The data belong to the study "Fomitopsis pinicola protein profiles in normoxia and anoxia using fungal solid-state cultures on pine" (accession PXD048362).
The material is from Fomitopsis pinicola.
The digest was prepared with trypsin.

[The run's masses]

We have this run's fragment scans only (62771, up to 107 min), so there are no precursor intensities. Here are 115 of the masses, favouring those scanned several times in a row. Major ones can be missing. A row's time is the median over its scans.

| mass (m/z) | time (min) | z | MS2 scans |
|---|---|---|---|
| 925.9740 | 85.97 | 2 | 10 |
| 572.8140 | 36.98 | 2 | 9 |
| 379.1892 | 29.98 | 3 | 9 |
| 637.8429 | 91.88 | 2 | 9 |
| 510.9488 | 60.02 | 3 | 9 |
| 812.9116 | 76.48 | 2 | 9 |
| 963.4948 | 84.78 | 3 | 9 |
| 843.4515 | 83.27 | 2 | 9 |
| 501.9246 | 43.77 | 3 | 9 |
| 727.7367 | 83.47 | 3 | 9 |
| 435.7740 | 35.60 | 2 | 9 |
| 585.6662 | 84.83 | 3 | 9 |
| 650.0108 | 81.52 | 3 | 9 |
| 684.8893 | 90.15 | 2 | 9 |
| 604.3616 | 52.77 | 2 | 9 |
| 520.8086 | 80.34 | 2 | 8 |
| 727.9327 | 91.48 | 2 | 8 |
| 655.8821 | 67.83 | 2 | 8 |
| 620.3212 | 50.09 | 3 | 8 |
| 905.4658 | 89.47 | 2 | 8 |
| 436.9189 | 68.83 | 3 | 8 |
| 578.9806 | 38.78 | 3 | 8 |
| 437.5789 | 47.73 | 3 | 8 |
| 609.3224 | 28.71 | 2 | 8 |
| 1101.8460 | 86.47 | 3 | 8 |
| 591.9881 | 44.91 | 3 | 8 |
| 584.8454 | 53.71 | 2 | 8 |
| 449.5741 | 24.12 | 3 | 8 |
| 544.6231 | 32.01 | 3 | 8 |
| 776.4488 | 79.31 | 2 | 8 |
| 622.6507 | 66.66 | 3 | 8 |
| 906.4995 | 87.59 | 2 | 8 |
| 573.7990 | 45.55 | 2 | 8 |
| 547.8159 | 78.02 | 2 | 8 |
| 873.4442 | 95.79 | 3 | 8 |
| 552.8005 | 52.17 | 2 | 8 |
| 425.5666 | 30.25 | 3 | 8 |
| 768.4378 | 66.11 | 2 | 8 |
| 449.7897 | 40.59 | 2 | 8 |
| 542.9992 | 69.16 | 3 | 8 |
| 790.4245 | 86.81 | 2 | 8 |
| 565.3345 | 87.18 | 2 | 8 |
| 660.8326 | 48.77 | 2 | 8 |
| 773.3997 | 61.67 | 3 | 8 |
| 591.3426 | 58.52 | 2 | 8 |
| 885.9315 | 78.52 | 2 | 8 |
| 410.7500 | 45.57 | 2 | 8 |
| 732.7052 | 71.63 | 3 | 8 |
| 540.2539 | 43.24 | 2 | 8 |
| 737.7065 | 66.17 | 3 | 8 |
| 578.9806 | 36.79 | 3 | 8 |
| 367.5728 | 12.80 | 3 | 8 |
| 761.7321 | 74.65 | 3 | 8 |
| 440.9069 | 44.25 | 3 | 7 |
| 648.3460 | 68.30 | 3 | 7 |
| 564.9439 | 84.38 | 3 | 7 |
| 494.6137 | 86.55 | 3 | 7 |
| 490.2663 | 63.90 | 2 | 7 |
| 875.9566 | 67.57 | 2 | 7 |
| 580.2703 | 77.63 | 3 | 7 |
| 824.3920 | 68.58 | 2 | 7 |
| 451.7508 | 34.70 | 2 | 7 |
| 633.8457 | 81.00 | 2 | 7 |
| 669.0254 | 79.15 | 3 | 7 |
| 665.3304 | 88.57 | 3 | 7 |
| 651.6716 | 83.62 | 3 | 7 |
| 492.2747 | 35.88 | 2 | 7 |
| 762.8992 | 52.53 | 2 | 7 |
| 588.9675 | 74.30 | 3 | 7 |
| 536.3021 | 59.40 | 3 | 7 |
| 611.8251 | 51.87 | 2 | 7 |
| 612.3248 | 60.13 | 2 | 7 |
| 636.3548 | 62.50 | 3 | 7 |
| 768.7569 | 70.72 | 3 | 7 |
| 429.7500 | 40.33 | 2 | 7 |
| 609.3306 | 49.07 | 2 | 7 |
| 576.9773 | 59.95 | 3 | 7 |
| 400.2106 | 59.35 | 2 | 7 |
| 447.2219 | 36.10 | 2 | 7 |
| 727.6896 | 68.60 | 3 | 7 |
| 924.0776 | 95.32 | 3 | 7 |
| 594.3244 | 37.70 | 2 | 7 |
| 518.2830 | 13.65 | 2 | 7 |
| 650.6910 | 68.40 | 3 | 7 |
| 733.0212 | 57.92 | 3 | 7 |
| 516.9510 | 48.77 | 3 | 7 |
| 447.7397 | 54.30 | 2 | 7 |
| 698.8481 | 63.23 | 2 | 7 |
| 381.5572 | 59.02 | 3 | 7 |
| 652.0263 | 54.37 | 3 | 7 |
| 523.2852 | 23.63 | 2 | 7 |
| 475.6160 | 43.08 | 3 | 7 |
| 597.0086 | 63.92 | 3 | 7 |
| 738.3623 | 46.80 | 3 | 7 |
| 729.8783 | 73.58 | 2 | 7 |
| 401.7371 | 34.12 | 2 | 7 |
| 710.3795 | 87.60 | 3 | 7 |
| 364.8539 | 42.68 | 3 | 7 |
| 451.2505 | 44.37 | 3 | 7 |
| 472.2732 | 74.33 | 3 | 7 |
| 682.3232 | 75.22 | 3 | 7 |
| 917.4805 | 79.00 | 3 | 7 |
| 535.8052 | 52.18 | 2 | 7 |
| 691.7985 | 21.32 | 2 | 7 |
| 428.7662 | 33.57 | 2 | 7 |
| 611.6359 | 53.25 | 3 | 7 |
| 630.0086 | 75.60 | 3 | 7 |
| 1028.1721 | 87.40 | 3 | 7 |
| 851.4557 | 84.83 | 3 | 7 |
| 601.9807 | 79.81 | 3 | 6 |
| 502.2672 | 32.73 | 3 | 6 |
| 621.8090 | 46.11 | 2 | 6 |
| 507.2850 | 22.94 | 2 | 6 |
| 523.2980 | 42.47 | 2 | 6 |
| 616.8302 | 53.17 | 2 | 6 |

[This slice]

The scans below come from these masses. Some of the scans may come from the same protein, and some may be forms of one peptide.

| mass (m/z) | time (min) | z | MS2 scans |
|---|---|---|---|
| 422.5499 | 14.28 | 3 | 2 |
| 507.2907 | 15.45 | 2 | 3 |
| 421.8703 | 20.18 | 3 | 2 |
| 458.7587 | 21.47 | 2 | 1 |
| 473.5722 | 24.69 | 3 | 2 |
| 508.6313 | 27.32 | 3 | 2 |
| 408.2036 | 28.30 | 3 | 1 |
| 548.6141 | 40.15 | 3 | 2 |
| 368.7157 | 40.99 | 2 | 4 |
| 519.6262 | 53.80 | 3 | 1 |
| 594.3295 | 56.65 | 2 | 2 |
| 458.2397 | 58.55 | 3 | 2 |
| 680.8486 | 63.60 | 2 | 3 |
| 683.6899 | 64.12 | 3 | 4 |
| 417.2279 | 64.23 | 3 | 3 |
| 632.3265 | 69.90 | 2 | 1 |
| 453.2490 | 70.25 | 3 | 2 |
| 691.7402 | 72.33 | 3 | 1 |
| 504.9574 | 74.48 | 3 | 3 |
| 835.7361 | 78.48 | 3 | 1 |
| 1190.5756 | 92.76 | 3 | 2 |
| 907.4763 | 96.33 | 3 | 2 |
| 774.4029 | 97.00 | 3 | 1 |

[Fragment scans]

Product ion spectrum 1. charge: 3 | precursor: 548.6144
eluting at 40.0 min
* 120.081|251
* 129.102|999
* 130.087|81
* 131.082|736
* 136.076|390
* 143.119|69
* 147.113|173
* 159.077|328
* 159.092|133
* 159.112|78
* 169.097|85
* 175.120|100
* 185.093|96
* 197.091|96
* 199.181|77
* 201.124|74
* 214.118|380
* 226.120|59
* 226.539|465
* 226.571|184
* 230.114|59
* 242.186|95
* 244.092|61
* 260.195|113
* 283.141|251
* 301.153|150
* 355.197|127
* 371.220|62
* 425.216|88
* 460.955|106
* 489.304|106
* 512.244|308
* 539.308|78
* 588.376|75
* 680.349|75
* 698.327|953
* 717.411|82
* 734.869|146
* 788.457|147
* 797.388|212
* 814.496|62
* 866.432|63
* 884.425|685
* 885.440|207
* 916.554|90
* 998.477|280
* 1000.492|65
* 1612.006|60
Ranked matches:
* SAQDYYKAEVTQIK (prob. 99%)
From: K Homology domain-containing protein (FOMPIDRAFT_1024915, S8FH79, Fomitopsis schrenkii)
Marked peaks: 129.102 = y1-H2O | 131.082 = a2 | 136.076 = immonium Y | 159.077 = b2 | 147.113 = y1 | 788.457 = y7 | 734.869 = y12-NH3²⁺ | 260.195 = y2 | 489.304 = y4 | 242.186 = y2-H2O | 916.554 = y8 | 717.411 = y6 | 130.087 = y1-NH3 | 588.376 = y5
Probably co-isolated: VNSVWSSYR/2 at m/z 549.27, with 175.120 = y1 | 214.118 = b2 | 301.153 = b3 | 425.216 = y3 | 512.244 = y4 | 698.327 = y5 | 884.425 = y7 | 998.477 = y8

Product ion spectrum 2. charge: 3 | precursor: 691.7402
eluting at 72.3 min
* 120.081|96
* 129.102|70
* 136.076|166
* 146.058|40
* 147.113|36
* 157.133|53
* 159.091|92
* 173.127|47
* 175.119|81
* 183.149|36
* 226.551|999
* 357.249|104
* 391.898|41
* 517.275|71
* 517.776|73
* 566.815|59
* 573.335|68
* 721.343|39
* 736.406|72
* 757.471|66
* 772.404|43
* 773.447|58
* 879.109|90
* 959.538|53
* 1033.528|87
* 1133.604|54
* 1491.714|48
Ranked matches:
* SQVRPPAPEAVIATVTVPLK (prob. 90%)
From: K Homology domain-containing protein (FOMPIDRAFT_1024915, S8FH79, Fomitopsis schrenkii)
Marked peaks: 357.249 = y3 | 1033.528 = b10 | 517.776 = b10²⁺ 13C | 736.406 = b7 | 517.275 = b10²⁺ | 129.102 = y1-H2O | 757.471 = y7 | 566.815 = b11²⁺ | 147.113 = y1

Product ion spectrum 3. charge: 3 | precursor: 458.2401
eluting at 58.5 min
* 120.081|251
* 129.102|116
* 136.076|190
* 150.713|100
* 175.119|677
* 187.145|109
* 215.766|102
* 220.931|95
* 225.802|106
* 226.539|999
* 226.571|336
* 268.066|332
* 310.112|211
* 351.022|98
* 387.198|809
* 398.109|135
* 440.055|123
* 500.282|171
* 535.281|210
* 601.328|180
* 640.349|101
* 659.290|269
Ranked matches:
* MSHVGFLTLPDR (prob. 90%)
From: K Homology domain-containing protein (FOMPIDRAFT_1024915, S8FH79, Fomitopsis schrenkii)
Marked peaks: 387.198 = y3 | 175.119 = y1 | 659.290 = b6 | 120.081 = immonium F | 601.328 = y5 | 500.282 = y4

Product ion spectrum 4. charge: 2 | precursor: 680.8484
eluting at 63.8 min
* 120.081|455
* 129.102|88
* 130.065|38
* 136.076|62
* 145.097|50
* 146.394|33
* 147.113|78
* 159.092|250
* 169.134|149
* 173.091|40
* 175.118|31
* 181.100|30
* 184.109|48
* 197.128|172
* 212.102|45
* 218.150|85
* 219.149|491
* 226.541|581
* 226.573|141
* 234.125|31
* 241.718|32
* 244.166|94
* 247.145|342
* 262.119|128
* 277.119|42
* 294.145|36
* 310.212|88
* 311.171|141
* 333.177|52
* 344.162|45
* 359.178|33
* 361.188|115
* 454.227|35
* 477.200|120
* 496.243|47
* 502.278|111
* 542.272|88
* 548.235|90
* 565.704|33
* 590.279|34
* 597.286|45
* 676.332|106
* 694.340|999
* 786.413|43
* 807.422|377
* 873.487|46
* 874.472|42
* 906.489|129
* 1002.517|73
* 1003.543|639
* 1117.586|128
Ranked matches:
* TAWENSPIFAPK (prob. 90%)
From: Alpha/beta hydrolase fold-3 domain-containing protein (FOMPIDRAFT_1028181, S8EHZ1, Fomitopsis schrenkii)
Marked peaks: 120.081 = immonium F | 159.092 = immonium W | 244.166 = y2 | 129.102 = y1-H2O | 147.113 = y1 | 1002.517 = y9 | 145.097 = a2 | 873.487 = y8 | 173.091 = b2 | 359.178 = b3

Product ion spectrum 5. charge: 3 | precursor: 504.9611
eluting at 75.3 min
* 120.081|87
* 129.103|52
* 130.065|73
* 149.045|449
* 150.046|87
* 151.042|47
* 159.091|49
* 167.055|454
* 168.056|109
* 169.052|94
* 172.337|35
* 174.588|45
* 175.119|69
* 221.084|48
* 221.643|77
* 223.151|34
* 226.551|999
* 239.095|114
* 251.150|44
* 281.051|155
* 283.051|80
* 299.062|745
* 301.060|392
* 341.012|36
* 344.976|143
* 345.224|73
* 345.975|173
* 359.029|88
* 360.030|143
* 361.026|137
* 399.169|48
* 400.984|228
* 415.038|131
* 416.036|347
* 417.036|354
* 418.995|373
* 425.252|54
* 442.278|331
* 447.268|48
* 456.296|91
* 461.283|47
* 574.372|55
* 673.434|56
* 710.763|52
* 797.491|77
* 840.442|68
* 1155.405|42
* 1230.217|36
Ranked matches:
* VPLHLLPWDPAVR (prob. 75%)
From: Alpha/beta hydrolase fold-3 domain-containing protein (FOMPIDRAFT_1028181, S8EHZ1, Fomitopsis schrenkii), if the peptide is right
Marked peaks: 442.278 = y4 | 221.643 = y4²⁺ | 345.224 = y3 | 175.119 = y1 | 840.442 = y7 | 673.434 = b6 | 425.252 = y4-NH3 | 159.091 = immonium W | 447.268 = b4

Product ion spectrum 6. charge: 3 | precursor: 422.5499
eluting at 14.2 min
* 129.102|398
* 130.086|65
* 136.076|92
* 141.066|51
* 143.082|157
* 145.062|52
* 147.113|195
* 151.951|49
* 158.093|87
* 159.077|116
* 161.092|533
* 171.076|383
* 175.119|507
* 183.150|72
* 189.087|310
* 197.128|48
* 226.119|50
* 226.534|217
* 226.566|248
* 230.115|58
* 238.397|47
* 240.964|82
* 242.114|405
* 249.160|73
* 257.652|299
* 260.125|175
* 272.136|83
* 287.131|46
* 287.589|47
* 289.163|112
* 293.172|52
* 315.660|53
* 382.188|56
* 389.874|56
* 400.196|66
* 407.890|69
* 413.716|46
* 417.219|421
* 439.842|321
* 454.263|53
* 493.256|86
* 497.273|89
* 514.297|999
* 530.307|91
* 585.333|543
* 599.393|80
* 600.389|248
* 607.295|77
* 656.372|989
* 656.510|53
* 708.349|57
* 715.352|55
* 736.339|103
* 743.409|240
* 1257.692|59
Ranked matches:
* GGQHLNELQNR (prob. 99%)
From: K Homology domain-containing protein (FOMPIDRAFT_1024915, S8FH79, Fomitopsis schrenkii)
Marked peaks: 175.119 = y1 | 417.219 = y3 | 289.163 = y2 | 736.339 = b7 | 530.307 = y4 | 158.093 = y1-NH3 | 493.256 = b5 | 272.136 = y2-NH3 | 607.295 = b6 | 400.196 = y3-NH3
Probably co-isolated: TSAAPIER/2 at m/z 422.73, with 189.087 = b2 | 260.125 = b3 | 514.297 = y4 | 585.333 = y5 | 656.372 = y6 | 743.409 = y7

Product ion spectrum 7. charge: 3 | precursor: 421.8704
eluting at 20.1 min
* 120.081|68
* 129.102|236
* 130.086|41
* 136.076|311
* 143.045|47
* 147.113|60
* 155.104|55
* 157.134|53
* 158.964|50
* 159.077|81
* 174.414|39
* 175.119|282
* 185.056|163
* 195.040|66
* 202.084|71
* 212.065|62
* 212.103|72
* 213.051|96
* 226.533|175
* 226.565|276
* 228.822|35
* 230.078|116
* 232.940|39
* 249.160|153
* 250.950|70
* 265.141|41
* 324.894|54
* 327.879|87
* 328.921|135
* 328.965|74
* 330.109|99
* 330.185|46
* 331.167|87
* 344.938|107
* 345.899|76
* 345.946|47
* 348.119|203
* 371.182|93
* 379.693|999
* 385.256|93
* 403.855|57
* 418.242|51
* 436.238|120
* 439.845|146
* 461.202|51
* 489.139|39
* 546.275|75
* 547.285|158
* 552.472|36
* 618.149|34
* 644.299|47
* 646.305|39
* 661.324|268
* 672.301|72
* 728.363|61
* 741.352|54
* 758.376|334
Ranked matches:
* DNYLPNEKDR (prob. 99%)
From: Alpha/beta hydrolase fold-3 domain-containing protein (FOMPIDRAFT_1028181, S8EHZ1, Fomitopsis schrenkii)
Marked peaks: 379.693 = y6²⁺ | 758.376 = y6 | 136.076 = immonium Y | 175.119 = y1 | 661.324 = y5 | 547.285 = y4 | 436.238 = y7²⁺ | 230.078 = b2 | 213.051 = b2-NH3 | 371.182 = y6-NH3²⁺ | 331.167 = y5²⁺ | 212.103 = PN internal | 202.084 = a2 | 212.065 = b2-H2O | 741.352 = y6-NH3 | 418.242 = y3 | 644.299 = y5-NH3 | 265.141 = y4-H2O²⁺

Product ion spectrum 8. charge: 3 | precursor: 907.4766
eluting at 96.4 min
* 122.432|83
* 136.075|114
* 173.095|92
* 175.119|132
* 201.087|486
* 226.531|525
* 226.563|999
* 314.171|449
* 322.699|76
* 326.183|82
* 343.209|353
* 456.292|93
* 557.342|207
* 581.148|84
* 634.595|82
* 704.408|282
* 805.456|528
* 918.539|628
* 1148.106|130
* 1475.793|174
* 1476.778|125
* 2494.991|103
Ranked matches:
* AELLDAVEFEKETNNVITFTIPAR (prob. 90%)
From: K Homology domain-containing protein (FOMPIDRAFT_1024915, S8FH79, Fomitopsis schrenkii)
Marked peaks: 918.539 = y8 | 805.456 = y7 | 201.087 = b2 | 314.171 = b3 | 343.209 = y3 | 704.408 = y6 | 557.342 = y5 | 1475.793 = y13 | 175.119 = y1 | 456.292 = y4 | 173.095 = a2 | 326.183 = y3-NH3

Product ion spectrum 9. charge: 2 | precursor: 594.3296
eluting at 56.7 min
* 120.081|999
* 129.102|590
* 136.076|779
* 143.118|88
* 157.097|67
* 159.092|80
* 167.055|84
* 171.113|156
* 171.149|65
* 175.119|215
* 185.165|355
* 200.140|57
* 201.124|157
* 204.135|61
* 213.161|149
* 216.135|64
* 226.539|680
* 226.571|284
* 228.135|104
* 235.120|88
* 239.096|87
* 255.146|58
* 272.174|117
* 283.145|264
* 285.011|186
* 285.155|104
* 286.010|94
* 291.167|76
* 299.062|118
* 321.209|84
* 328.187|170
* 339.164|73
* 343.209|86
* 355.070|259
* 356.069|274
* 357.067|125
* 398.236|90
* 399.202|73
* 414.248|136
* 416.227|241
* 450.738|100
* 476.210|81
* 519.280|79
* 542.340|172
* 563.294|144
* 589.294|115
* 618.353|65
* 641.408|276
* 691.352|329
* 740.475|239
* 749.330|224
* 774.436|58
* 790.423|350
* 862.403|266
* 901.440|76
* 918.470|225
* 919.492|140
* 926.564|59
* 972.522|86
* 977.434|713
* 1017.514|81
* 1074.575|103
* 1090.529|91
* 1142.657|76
Ranked matches:
* LGVQVQFPGSR (prob. 99%)
From: K Homology domain-containing protein (FOMPIDRAFT_1024915, S8FH79, Fomitopsis schrenkii)
Marked peaks: 120.081 = immonium F | 790.423 = y7 | 691.352 = y6 | 416.227 = y4 | 918.470 = y8 | 175.119 = y1 | 171.113 = b2 | 563.294 = y5 | 285.155 = GVQ internal | 1074.575 = y10 | 450.738 = y8-H2O²⁺ | 398.236 = b4 | 143.118 = a2 | 901.440 = y8-NH3 | 399.202 = y4-NH3
Probably co-isolated: VLDLC[+57.0215]IEGDR/2 at m/z 595.30, with 213.161 = b2 | 328.187 = b3 | 476.210 = y4 | 589.294 = y5 | 749.330 = y6 | 862.403 = y7 | 977.434 = y8

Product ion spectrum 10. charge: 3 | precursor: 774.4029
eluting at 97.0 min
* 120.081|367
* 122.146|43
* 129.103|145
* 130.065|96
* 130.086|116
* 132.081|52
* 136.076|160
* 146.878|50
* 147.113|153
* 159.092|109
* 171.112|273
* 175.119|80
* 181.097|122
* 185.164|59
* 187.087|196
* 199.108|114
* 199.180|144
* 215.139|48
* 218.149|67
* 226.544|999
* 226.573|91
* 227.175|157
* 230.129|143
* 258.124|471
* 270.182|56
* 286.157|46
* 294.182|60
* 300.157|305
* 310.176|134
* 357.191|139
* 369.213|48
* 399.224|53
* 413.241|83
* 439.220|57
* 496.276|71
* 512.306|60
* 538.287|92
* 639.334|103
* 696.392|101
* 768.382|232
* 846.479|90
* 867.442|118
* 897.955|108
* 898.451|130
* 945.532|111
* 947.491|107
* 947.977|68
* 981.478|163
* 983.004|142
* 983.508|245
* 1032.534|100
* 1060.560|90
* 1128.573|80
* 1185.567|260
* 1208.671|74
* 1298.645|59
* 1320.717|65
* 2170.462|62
Ranked matches:
* AWVAVMELDILRDEGIEYAK (prob. 90%)
From: Alpha/beta hydrolase fold-3 domain-containing protein (FOMPIDRAFT_1028181, S8EHZ1, Fomitopsis schrenkii)
Marked peaks: 258.124 = b2 | 300.157 = EGI internal | 983.508 = y17²⁺ 13C | 136.076 = immonium Y | 147.113 = y1 | 129.103 = y1-H2O | 230.129 = a2 | 983.004 = y17²⁺ | 357.191 = b3 | 898.451 = y15²⁺ 13C | 130.086 = y1-NH3 | 159.092 = immonium W | 897.955 = y15²⁺ | 947.491 = y16²⁺ | 1032.534 = y18²⁺ | 1128.573 = b10 | 218.149 = y2 | 270.182 = VAV internal

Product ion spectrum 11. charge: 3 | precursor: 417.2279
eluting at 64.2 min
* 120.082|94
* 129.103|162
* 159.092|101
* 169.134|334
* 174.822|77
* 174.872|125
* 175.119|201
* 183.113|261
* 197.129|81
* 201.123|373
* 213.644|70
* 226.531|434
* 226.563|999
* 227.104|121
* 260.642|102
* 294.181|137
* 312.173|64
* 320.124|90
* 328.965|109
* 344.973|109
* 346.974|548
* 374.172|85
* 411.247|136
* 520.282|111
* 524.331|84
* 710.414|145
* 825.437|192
Ranked matches:
* EVPVDWLVHR (prob. 99%)
From: K Homology domain-containing protein (FOMPIDRAFT_1024915, S8FH79, Fomitopsis schrenkii)
Marked peaks: 201.123 = a2 | 175.119 = y1 | 825.437 = y6 | 710.414 = y5 | 411.247 = y3 | 159.092 = immonium W | 524.331 = y4

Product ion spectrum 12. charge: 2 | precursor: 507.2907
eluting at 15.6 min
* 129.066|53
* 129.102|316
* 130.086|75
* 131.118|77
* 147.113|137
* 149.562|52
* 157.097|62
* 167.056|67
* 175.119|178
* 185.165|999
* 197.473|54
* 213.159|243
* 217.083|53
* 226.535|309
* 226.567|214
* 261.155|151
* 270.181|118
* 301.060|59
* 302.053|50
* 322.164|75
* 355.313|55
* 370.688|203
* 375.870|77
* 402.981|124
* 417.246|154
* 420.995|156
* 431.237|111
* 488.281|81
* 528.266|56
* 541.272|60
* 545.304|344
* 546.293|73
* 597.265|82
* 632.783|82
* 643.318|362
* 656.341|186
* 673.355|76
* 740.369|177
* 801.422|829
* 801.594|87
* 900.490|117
Ranked matches:
* IVGAQGAGVNK (prob. 99%)
From: K Homology domain-containing protein (FOMPIDRAFT_1024915, S8FH79, Fomitopsis schrenkii)
Marked peaks: 185.165 = a2 | 801.422 = y9 | 545.304 = y6 | 129.102 = y1-H2O | 213.159 = b2 | 656.341 = y7-NH3 | 417.246 = y4 | 261.155 = y2 | 147.113 = y1 | 270.181 = b3 | 900.490 = y10 | 488.281 = y5 | 130.086 = y1-NH3 | 157.097 = VG internal | 129.066 = GA internal

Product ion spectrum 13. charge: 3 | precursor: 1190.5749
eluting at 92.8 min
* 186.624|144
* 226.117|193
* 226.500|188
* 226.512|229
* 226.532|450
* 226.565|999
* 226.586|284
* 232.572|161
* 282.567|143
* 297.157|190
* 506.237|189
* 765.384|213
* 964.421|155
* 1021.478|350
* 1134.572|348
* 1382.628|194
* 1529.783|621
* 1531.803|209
Ranked matches:
* AISDLGFEHPSEVQQEC[+57.0215]IPQAVLGMDVLC[+57.0215]QAK (prob. 60%)
From: ATP-dependent RNA helicase SUB2 (DAEQUDRAFT_728897, A0A165P1T7, Daedalea quercina), if the peptide is right
Marked peaks: 1529.783 = y14 | 1021.478 = y9 | 1134.572 = y10 | 765.384 = y14²⁺ | 297.157 = PQA internal | 506.237 = y4 | 964.421 = b17²⁺

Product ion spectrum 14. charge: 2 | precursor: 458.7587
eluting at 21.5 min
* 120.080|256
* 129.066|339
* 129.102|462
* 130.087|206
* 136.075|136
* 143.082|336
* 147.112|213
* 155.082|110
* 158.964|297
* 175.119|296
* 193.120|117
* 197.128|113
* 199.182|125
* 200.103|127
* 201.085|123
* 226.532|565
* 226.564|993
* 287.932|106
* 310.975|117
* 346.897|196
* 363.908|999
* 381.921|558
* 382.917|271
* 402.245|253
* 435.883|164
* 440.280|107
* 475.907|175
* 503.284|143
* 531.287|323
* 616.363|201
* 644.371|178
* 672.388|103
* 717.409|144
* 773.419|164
Ranked matches:
* AGATINEIK (prob. 99%)
From: K Homology domain-containing protein (FOMPIDRAFT_1024915, S8FH79, Fomitopsis schrenkii)
Marked peaks: 129.102 = y1-H2O | 129.066 = b2 | 147.112 = y1 | 130.087 = y1-NH3 | 616.363 = y5 | 717.409 = y6 | 503.284 = y4 | 200.103 = b3

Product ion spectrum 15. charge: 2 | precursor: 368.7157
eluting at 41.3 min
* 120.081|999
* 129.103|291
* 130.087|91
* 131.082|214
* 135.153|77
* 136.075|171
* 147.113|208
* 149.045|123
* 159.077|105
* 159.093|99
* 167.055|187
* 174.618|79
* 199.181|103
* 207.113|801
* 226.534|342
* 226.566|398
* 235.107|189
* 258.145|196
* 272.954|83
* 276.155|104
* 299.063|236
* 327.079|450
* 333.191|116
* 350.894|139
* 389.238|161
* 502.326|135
Ranked matches: no peptide assigned

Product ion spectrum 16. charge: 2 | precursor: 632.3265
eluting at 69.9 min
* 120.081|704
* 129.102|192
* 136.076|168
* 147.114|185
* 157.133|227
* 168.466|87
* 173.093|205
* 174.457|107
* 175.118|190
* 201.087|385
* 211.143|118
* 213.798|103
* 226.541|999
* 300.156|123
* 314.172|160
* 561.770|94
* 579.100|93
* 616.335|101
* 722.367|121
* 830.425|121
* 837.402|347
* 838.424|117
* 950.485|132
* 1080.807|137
Ranked matches:
* AELLDAVEFEK (prob. 99%)
From: K Homology domain-containing protein (FOMPIDRAFT_1024915, S8FH79, Fomitopsis schrenkii)
Marked peaks: 120.081 = immonium F | 201.087 = b2 | 837.402 = y7 | 173.093 = a2 | 129.102 = y1-H2O | 147.114 = y1 | 314.172 = b3 | 950.485 = y8 | 300.156 = LDA internal | 722.367 = y6

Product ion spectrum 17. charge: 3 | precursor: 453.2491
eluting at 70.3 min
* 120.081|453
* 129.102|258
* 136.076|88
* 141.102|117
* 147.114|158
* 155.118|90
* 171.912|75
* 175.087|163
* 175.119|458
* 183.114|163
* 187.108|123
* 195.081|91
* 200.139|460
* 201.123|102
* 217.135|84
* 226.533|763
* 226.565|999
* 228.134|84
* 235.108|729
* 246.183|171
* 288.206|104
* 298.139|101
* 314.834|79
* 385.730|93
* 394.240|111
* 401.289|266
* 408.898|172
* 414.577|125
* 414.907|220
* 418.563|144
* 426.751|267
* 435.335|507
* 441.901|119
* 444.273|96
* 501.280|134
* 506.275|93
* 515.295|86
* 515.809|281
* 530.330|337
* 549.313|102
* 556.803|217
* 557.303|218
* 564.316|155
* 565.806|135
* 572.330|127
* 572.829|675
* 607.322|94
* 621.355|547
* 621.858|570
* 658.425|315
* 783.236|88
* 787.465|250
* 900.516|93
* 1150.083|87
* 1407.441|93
Ranked matches:
* NLEDVEKELLR (prob. 99%)
From: K Homology domain-containing protein (FOMPIDRAFT_1024915, S8FH79, Fomitopsis schrenkii)
Marked peaks: 200.139 = a2 | 175.119 = y1 | 530.330 = y4 | 658.425 = y5 | 401.289 = y3 | 787.465 = y6 | 557.303 = y9-NH3²⁺ | 556.803 = y9-H2O²⁺ | 565.806 = y9²⁺ | 501.280 = y8²⁺ | 394.240 = y6²⁺ | 288.206 = y2 | 385.730 = y6-NH3²⁺ | 228.134 = b2

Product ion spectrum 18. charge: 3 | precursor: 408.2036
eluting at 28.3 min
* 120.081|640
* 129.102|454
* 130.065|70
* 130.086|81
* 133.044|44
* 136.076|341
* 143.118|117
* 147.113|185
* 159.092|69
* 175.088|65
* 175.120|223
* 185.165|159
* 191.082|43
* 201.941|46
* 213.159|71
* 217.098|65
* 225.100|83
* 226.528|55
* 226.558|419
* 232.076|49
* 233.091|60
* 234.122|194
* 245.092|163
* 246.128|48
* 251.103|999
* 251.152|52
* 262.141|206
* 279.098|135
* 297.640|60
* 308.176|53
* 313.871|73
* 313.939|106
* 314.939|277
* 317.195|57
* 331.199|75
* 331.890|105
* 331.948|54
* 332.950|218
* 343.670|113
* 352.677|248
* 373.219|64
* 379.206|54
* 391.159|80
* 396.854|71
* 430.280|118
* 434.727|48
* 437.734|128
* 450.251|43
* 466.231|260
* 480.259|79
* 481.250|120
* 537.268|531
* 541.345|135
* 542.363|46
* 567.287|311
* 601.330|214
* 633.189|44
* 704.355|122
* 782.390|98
Ranked matches:
* NFSGIHSTGFR (prob. 99%)
From: ATP-dependent RNA helicase SUB2 (DAEQUDRAFT_728897, A0A165P1T7, Daedalea quercina)
Marked peaks: 120.081 = immonium F | 567.287 = y5 | 352.677 = y6²⁺ | 175.120 = y1 | 234.122 = a2 | 245.092 = b2-NH3 | 437.734 = y8²⁺ | 704.355 = y6 | 481.250 = y9²⁺ | 343.670 = y6-H2O²⁺ | 480.259 = y4 | 379.206 = y3

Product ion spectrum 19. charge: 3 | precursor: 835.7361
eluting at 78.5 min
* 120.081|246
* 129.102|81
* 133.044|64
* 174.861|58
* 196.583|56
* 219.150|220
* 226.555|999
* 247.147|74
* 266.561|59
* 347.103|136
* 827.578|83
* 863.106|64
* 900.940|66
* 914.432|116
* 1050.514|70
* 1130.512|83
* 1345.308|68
Ranked matches: not identified

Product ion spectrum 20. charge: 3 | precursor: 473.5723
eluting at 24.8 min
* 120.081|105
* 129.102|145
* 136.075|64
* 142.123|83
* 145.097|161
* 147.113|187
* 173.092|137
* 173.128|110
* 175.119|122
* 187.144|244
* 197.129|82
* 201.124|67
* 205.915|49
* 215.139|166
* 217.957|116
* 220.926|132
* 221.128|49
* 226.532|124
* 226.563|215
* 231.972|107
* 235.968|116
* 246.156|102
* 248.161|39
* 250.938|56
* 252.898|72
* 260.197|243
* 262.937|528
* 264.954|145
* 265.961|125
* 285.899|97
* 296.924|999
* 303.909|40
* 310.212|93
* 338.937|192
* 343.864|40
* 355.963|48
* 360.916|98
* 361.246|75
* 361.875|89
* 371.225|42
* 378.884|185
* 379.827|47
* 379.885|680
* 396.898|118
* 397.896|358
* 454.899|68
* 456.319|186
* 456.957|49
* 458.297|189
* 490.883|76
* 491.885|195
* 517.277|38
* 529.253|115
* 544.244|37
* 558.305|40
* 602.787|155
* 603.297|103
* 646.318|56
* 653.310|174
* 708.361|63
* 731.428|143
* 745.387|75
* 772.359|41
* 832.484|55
Ranked matches:
* ITFPREENGEAR (prob. 90%)
From: K Homology domain-containing protein (FOMPIDRAFT_1024915, S8FH79, Fomitopsis schrenkii)
Marked peaks: 187.144 = a2 | 653.310 = y11²⁺ | 215.139 = b2 | 602.787 = y10²⁺ | 175.119 = y1 | 529.253 = y9²⁺ | 120.081 = immonium F | 246.156 = y2 | 197.129 = b2-H2O

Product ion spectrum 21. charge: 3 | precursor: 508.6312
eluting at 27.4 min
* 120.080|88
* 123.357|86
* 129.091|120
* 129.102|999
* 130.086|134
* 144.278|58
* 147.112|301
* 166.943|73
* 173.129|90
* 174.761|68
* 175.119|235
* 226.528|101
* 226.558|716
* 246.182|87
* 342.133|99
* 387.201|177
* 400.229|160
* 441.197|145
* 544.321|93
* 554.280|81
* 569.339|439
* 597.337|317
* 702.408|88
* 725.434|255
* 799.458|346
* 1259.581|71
Ranked matches:
* TREPLKPDEVLVK (prob. 99%)
From: K Homology domain-containing protein (FOMPIDRAFT_1024915, S8FH79, Fomitopsis schrenkii)
Marked peaks: 129.102 = y1-H2O | 569.339 = y10²⁺ | 799.458 = y7 | 597.337 = b5 | 147.112 = y1 | 725.434 = b6 | 387.201 = b3 | 400.229 = y7²⁺ | 441.197 = PDEV internal | 130.086 = y1-NH3 | 702.408 = y6 | 246.182 = y2 | 554.280 = PDEVL internal

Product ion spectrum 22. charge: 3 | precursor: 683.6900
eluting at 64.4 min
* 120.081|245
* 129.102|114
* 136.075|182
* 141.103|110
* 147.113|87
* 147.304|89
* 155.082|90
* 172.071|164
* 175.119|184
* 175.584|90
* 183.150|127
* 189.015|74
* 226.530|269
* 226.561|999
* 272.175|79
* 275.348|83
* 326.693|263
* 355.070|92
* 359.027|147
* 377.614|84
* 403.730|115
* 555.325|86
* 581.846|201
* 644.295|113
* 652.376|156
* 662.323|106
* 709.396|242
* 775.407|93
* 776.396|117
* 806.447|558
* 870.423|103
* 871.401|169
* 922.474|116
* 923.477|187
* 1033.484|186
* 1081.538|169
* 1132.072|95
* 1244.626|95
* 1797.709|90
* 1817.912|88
Ranked matches:
* ANSAYIHEFPLPGPPPVSR (prob. 90%)
From: K Homology domain-containing protein (FOMPIDRAFT_1024915, S8FH79, Fomitopsis schrenkii)
Marked peaks: 806.447 = y8 | 326.693 = y6²⁺ | 120.081 = immonium F | 709.396 = y7 | 923.477 = y17-H2O²⁺ | 1033.484 = b9 | 175.119 = y1 | 136.075 = immonium Y | 652.376 = y6 | 403.730 = y8²⁺ | 662.323 = b12-NH3²⁺ | 555.325 = y5

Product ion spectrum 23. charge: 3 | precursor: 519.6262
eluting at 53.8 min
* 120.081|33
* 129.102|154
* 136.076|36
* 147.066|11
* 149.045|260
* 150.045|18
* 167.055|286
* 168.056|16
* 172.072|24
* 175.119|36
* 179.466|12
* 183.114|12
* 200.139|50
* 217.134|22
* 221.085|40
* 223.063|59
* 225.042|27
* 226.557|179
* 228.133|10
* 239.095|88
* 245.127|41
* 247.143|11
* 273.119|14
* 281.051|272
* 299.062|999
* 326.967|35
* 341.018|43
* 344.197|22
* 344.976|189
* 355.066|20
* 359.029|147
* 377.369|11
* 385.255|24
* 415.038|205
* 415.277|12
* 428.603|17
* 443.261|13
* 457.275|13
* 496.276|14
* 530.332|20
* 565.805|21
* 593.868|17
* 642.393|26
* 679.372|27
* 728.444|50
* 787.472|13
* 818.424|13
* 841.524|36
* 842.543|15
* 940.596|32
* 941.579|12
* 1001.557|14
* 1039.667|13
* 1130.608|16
Relative to scan 17, this peptide measures about 199.13 Da heavier. Recurring here: that scan's y1, y4, y6 and y9²⁺.
Ranked matches:
* AKNLEDVEKELLR (prob. 90%)
From: K Homology domain-containing protein (FOMPIDRAFT_1024915, S8FH79, Fomitopsis schrenkii)
Marked peaks: 200.139 = b2 | 175.119 = y1 | 679.372 = y11²⁺ | 565.805 = y9²⁺ | 530.332 = y4 | 1130.608 = y9 | 1001.557 = y8 | 787.472 = y6 | 183.114 = b2-NH3
Probably co-isolated: NGTPFVVLGTGKPLR/3 at m/z 519.30, with 172.072 = b2 | 273.119 = b3 | 385.255 = y3 | 728.444 = y7 | 841.524 = y8 | 940.596 = y9 | 1039.667 = y10

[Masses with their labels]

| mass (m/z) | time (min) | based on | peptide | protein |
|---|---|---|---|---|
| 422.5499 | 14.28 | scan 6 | GGQHLNELQNR | K Homology domain-containing protein (S8FH79) |
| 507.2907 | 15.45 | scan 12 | IVGAQGAGVNK | K Homology domain-containing protein (S8FH79) |
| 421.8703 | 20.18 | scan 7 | DNYLPNEKDR | Alpha/beta hydrolase fold-3 domain-containing protein (S8EHZ1) |
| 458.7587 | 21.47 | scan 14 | AGATINEIK | K Homology domain-containing protein (S8FH79) |
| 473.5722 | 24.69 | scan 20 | ITFPREENGEAR | K Homology domain-containing protein (S8FH79) |
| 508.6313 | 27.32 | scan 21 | TREPLKPDEVLVK | K Homology domain-containing protein (S8FH79) |
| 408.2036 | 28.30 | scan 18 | NFSGIHSTGFR | ATP-dependent RNA helicase SUB2 (A0A165P1T7) |
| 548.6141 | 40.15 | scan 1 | SAQDYYKAEVTQIK | K Homology domain-containing protein (S8FH79) |
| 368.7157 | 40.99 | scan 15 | unknown | - |
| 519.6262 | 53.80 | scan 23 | AKNLEDVEKELLR | K Homology domain-containing protein (S8FH79) |
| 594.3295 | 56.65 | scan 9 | LGVQVQFPGSR | K Homology domain-containing protein (S8FH79) |
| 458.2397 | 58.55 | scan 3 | MSHVGFLTLPDR | K Homology domain-containing protein (S8FH79) |
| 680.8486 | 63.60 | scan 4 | TAWENSPIFAPK | Alpha/beta hydrolase fold-3 domain-containing protein (S8EHZ1) |
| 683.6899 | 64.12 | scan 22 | ANSAYIHEFPLPGPPPVSR | K Homology domain-containing protein (S8FH79) |
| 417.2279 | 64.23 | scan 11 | EVPVDWLVHR | K Homology domain-containing protein (S8FH79) |
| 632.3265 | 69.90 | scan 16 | AELLDAVEFEK | K Homology domain-containing protein (S8FH79) |
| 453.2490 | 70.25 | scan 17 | NLEDVEKELLR | K Homology domain-containing protein (S8FH79) |
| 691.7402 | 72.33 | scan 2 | SQVRPPAPEAVIATVTVPLK | K Homology domain-containing protein (S8FH79) |
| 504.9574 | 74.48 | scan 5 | VPLHLLPWDPAVR (uncertain) | Alpha/beta hydrolase fold-3 domain-containing protein (S8EHZ1), if the peptide is right |
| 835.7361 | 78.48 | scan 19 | unknown | - |
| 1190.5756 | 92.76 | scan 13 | AISDLGFEHPSEVQQEC[+57.0215]IPQAVLGMDVLC[+57.0215]QAK (uncertain) | ATP-dependent RNA helicase SUB2 (A0A165P1T7), if the peptide is right |
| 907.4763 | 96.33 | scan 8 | AELLDAVEFEKETNNVITFTIPAR | K Homology domain-containing protein (S8FH79) |
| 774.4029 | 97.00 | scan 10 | AWVAVMELDILRDEGIEYAK | Alpha/beta hydrolase fold-3 domain-containing protein (S8EHZ1) |

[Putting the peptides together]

- Scans 1, 2, 3, 6, 8, 9, 11, 12, 14, 16, 17, 20, 21, 22 and 23: 15 peptides of K Homology domain-containing protein (FOMPIDRAFT_1024915, S8FH79, Fomitopsis schrenkii). These scans cover residues 319-332, 391-409, 478-487, 540-552, 656-666, 761-785, 796-819, 828-836, 981-1002, 1043-1062 and 1166-1177 of its 1245 residues.
- Scans 4, 7 and 10: 3 peptides of Alpha/beta hydrolase fold-3 domain-containing protein (FOMPIDRAFT_1028181, S8EHZ1, Fomitopsis schrenkii). These scans cover residues 236-257 and 266-285 of its 323 residues. Scan 5 may belong here too.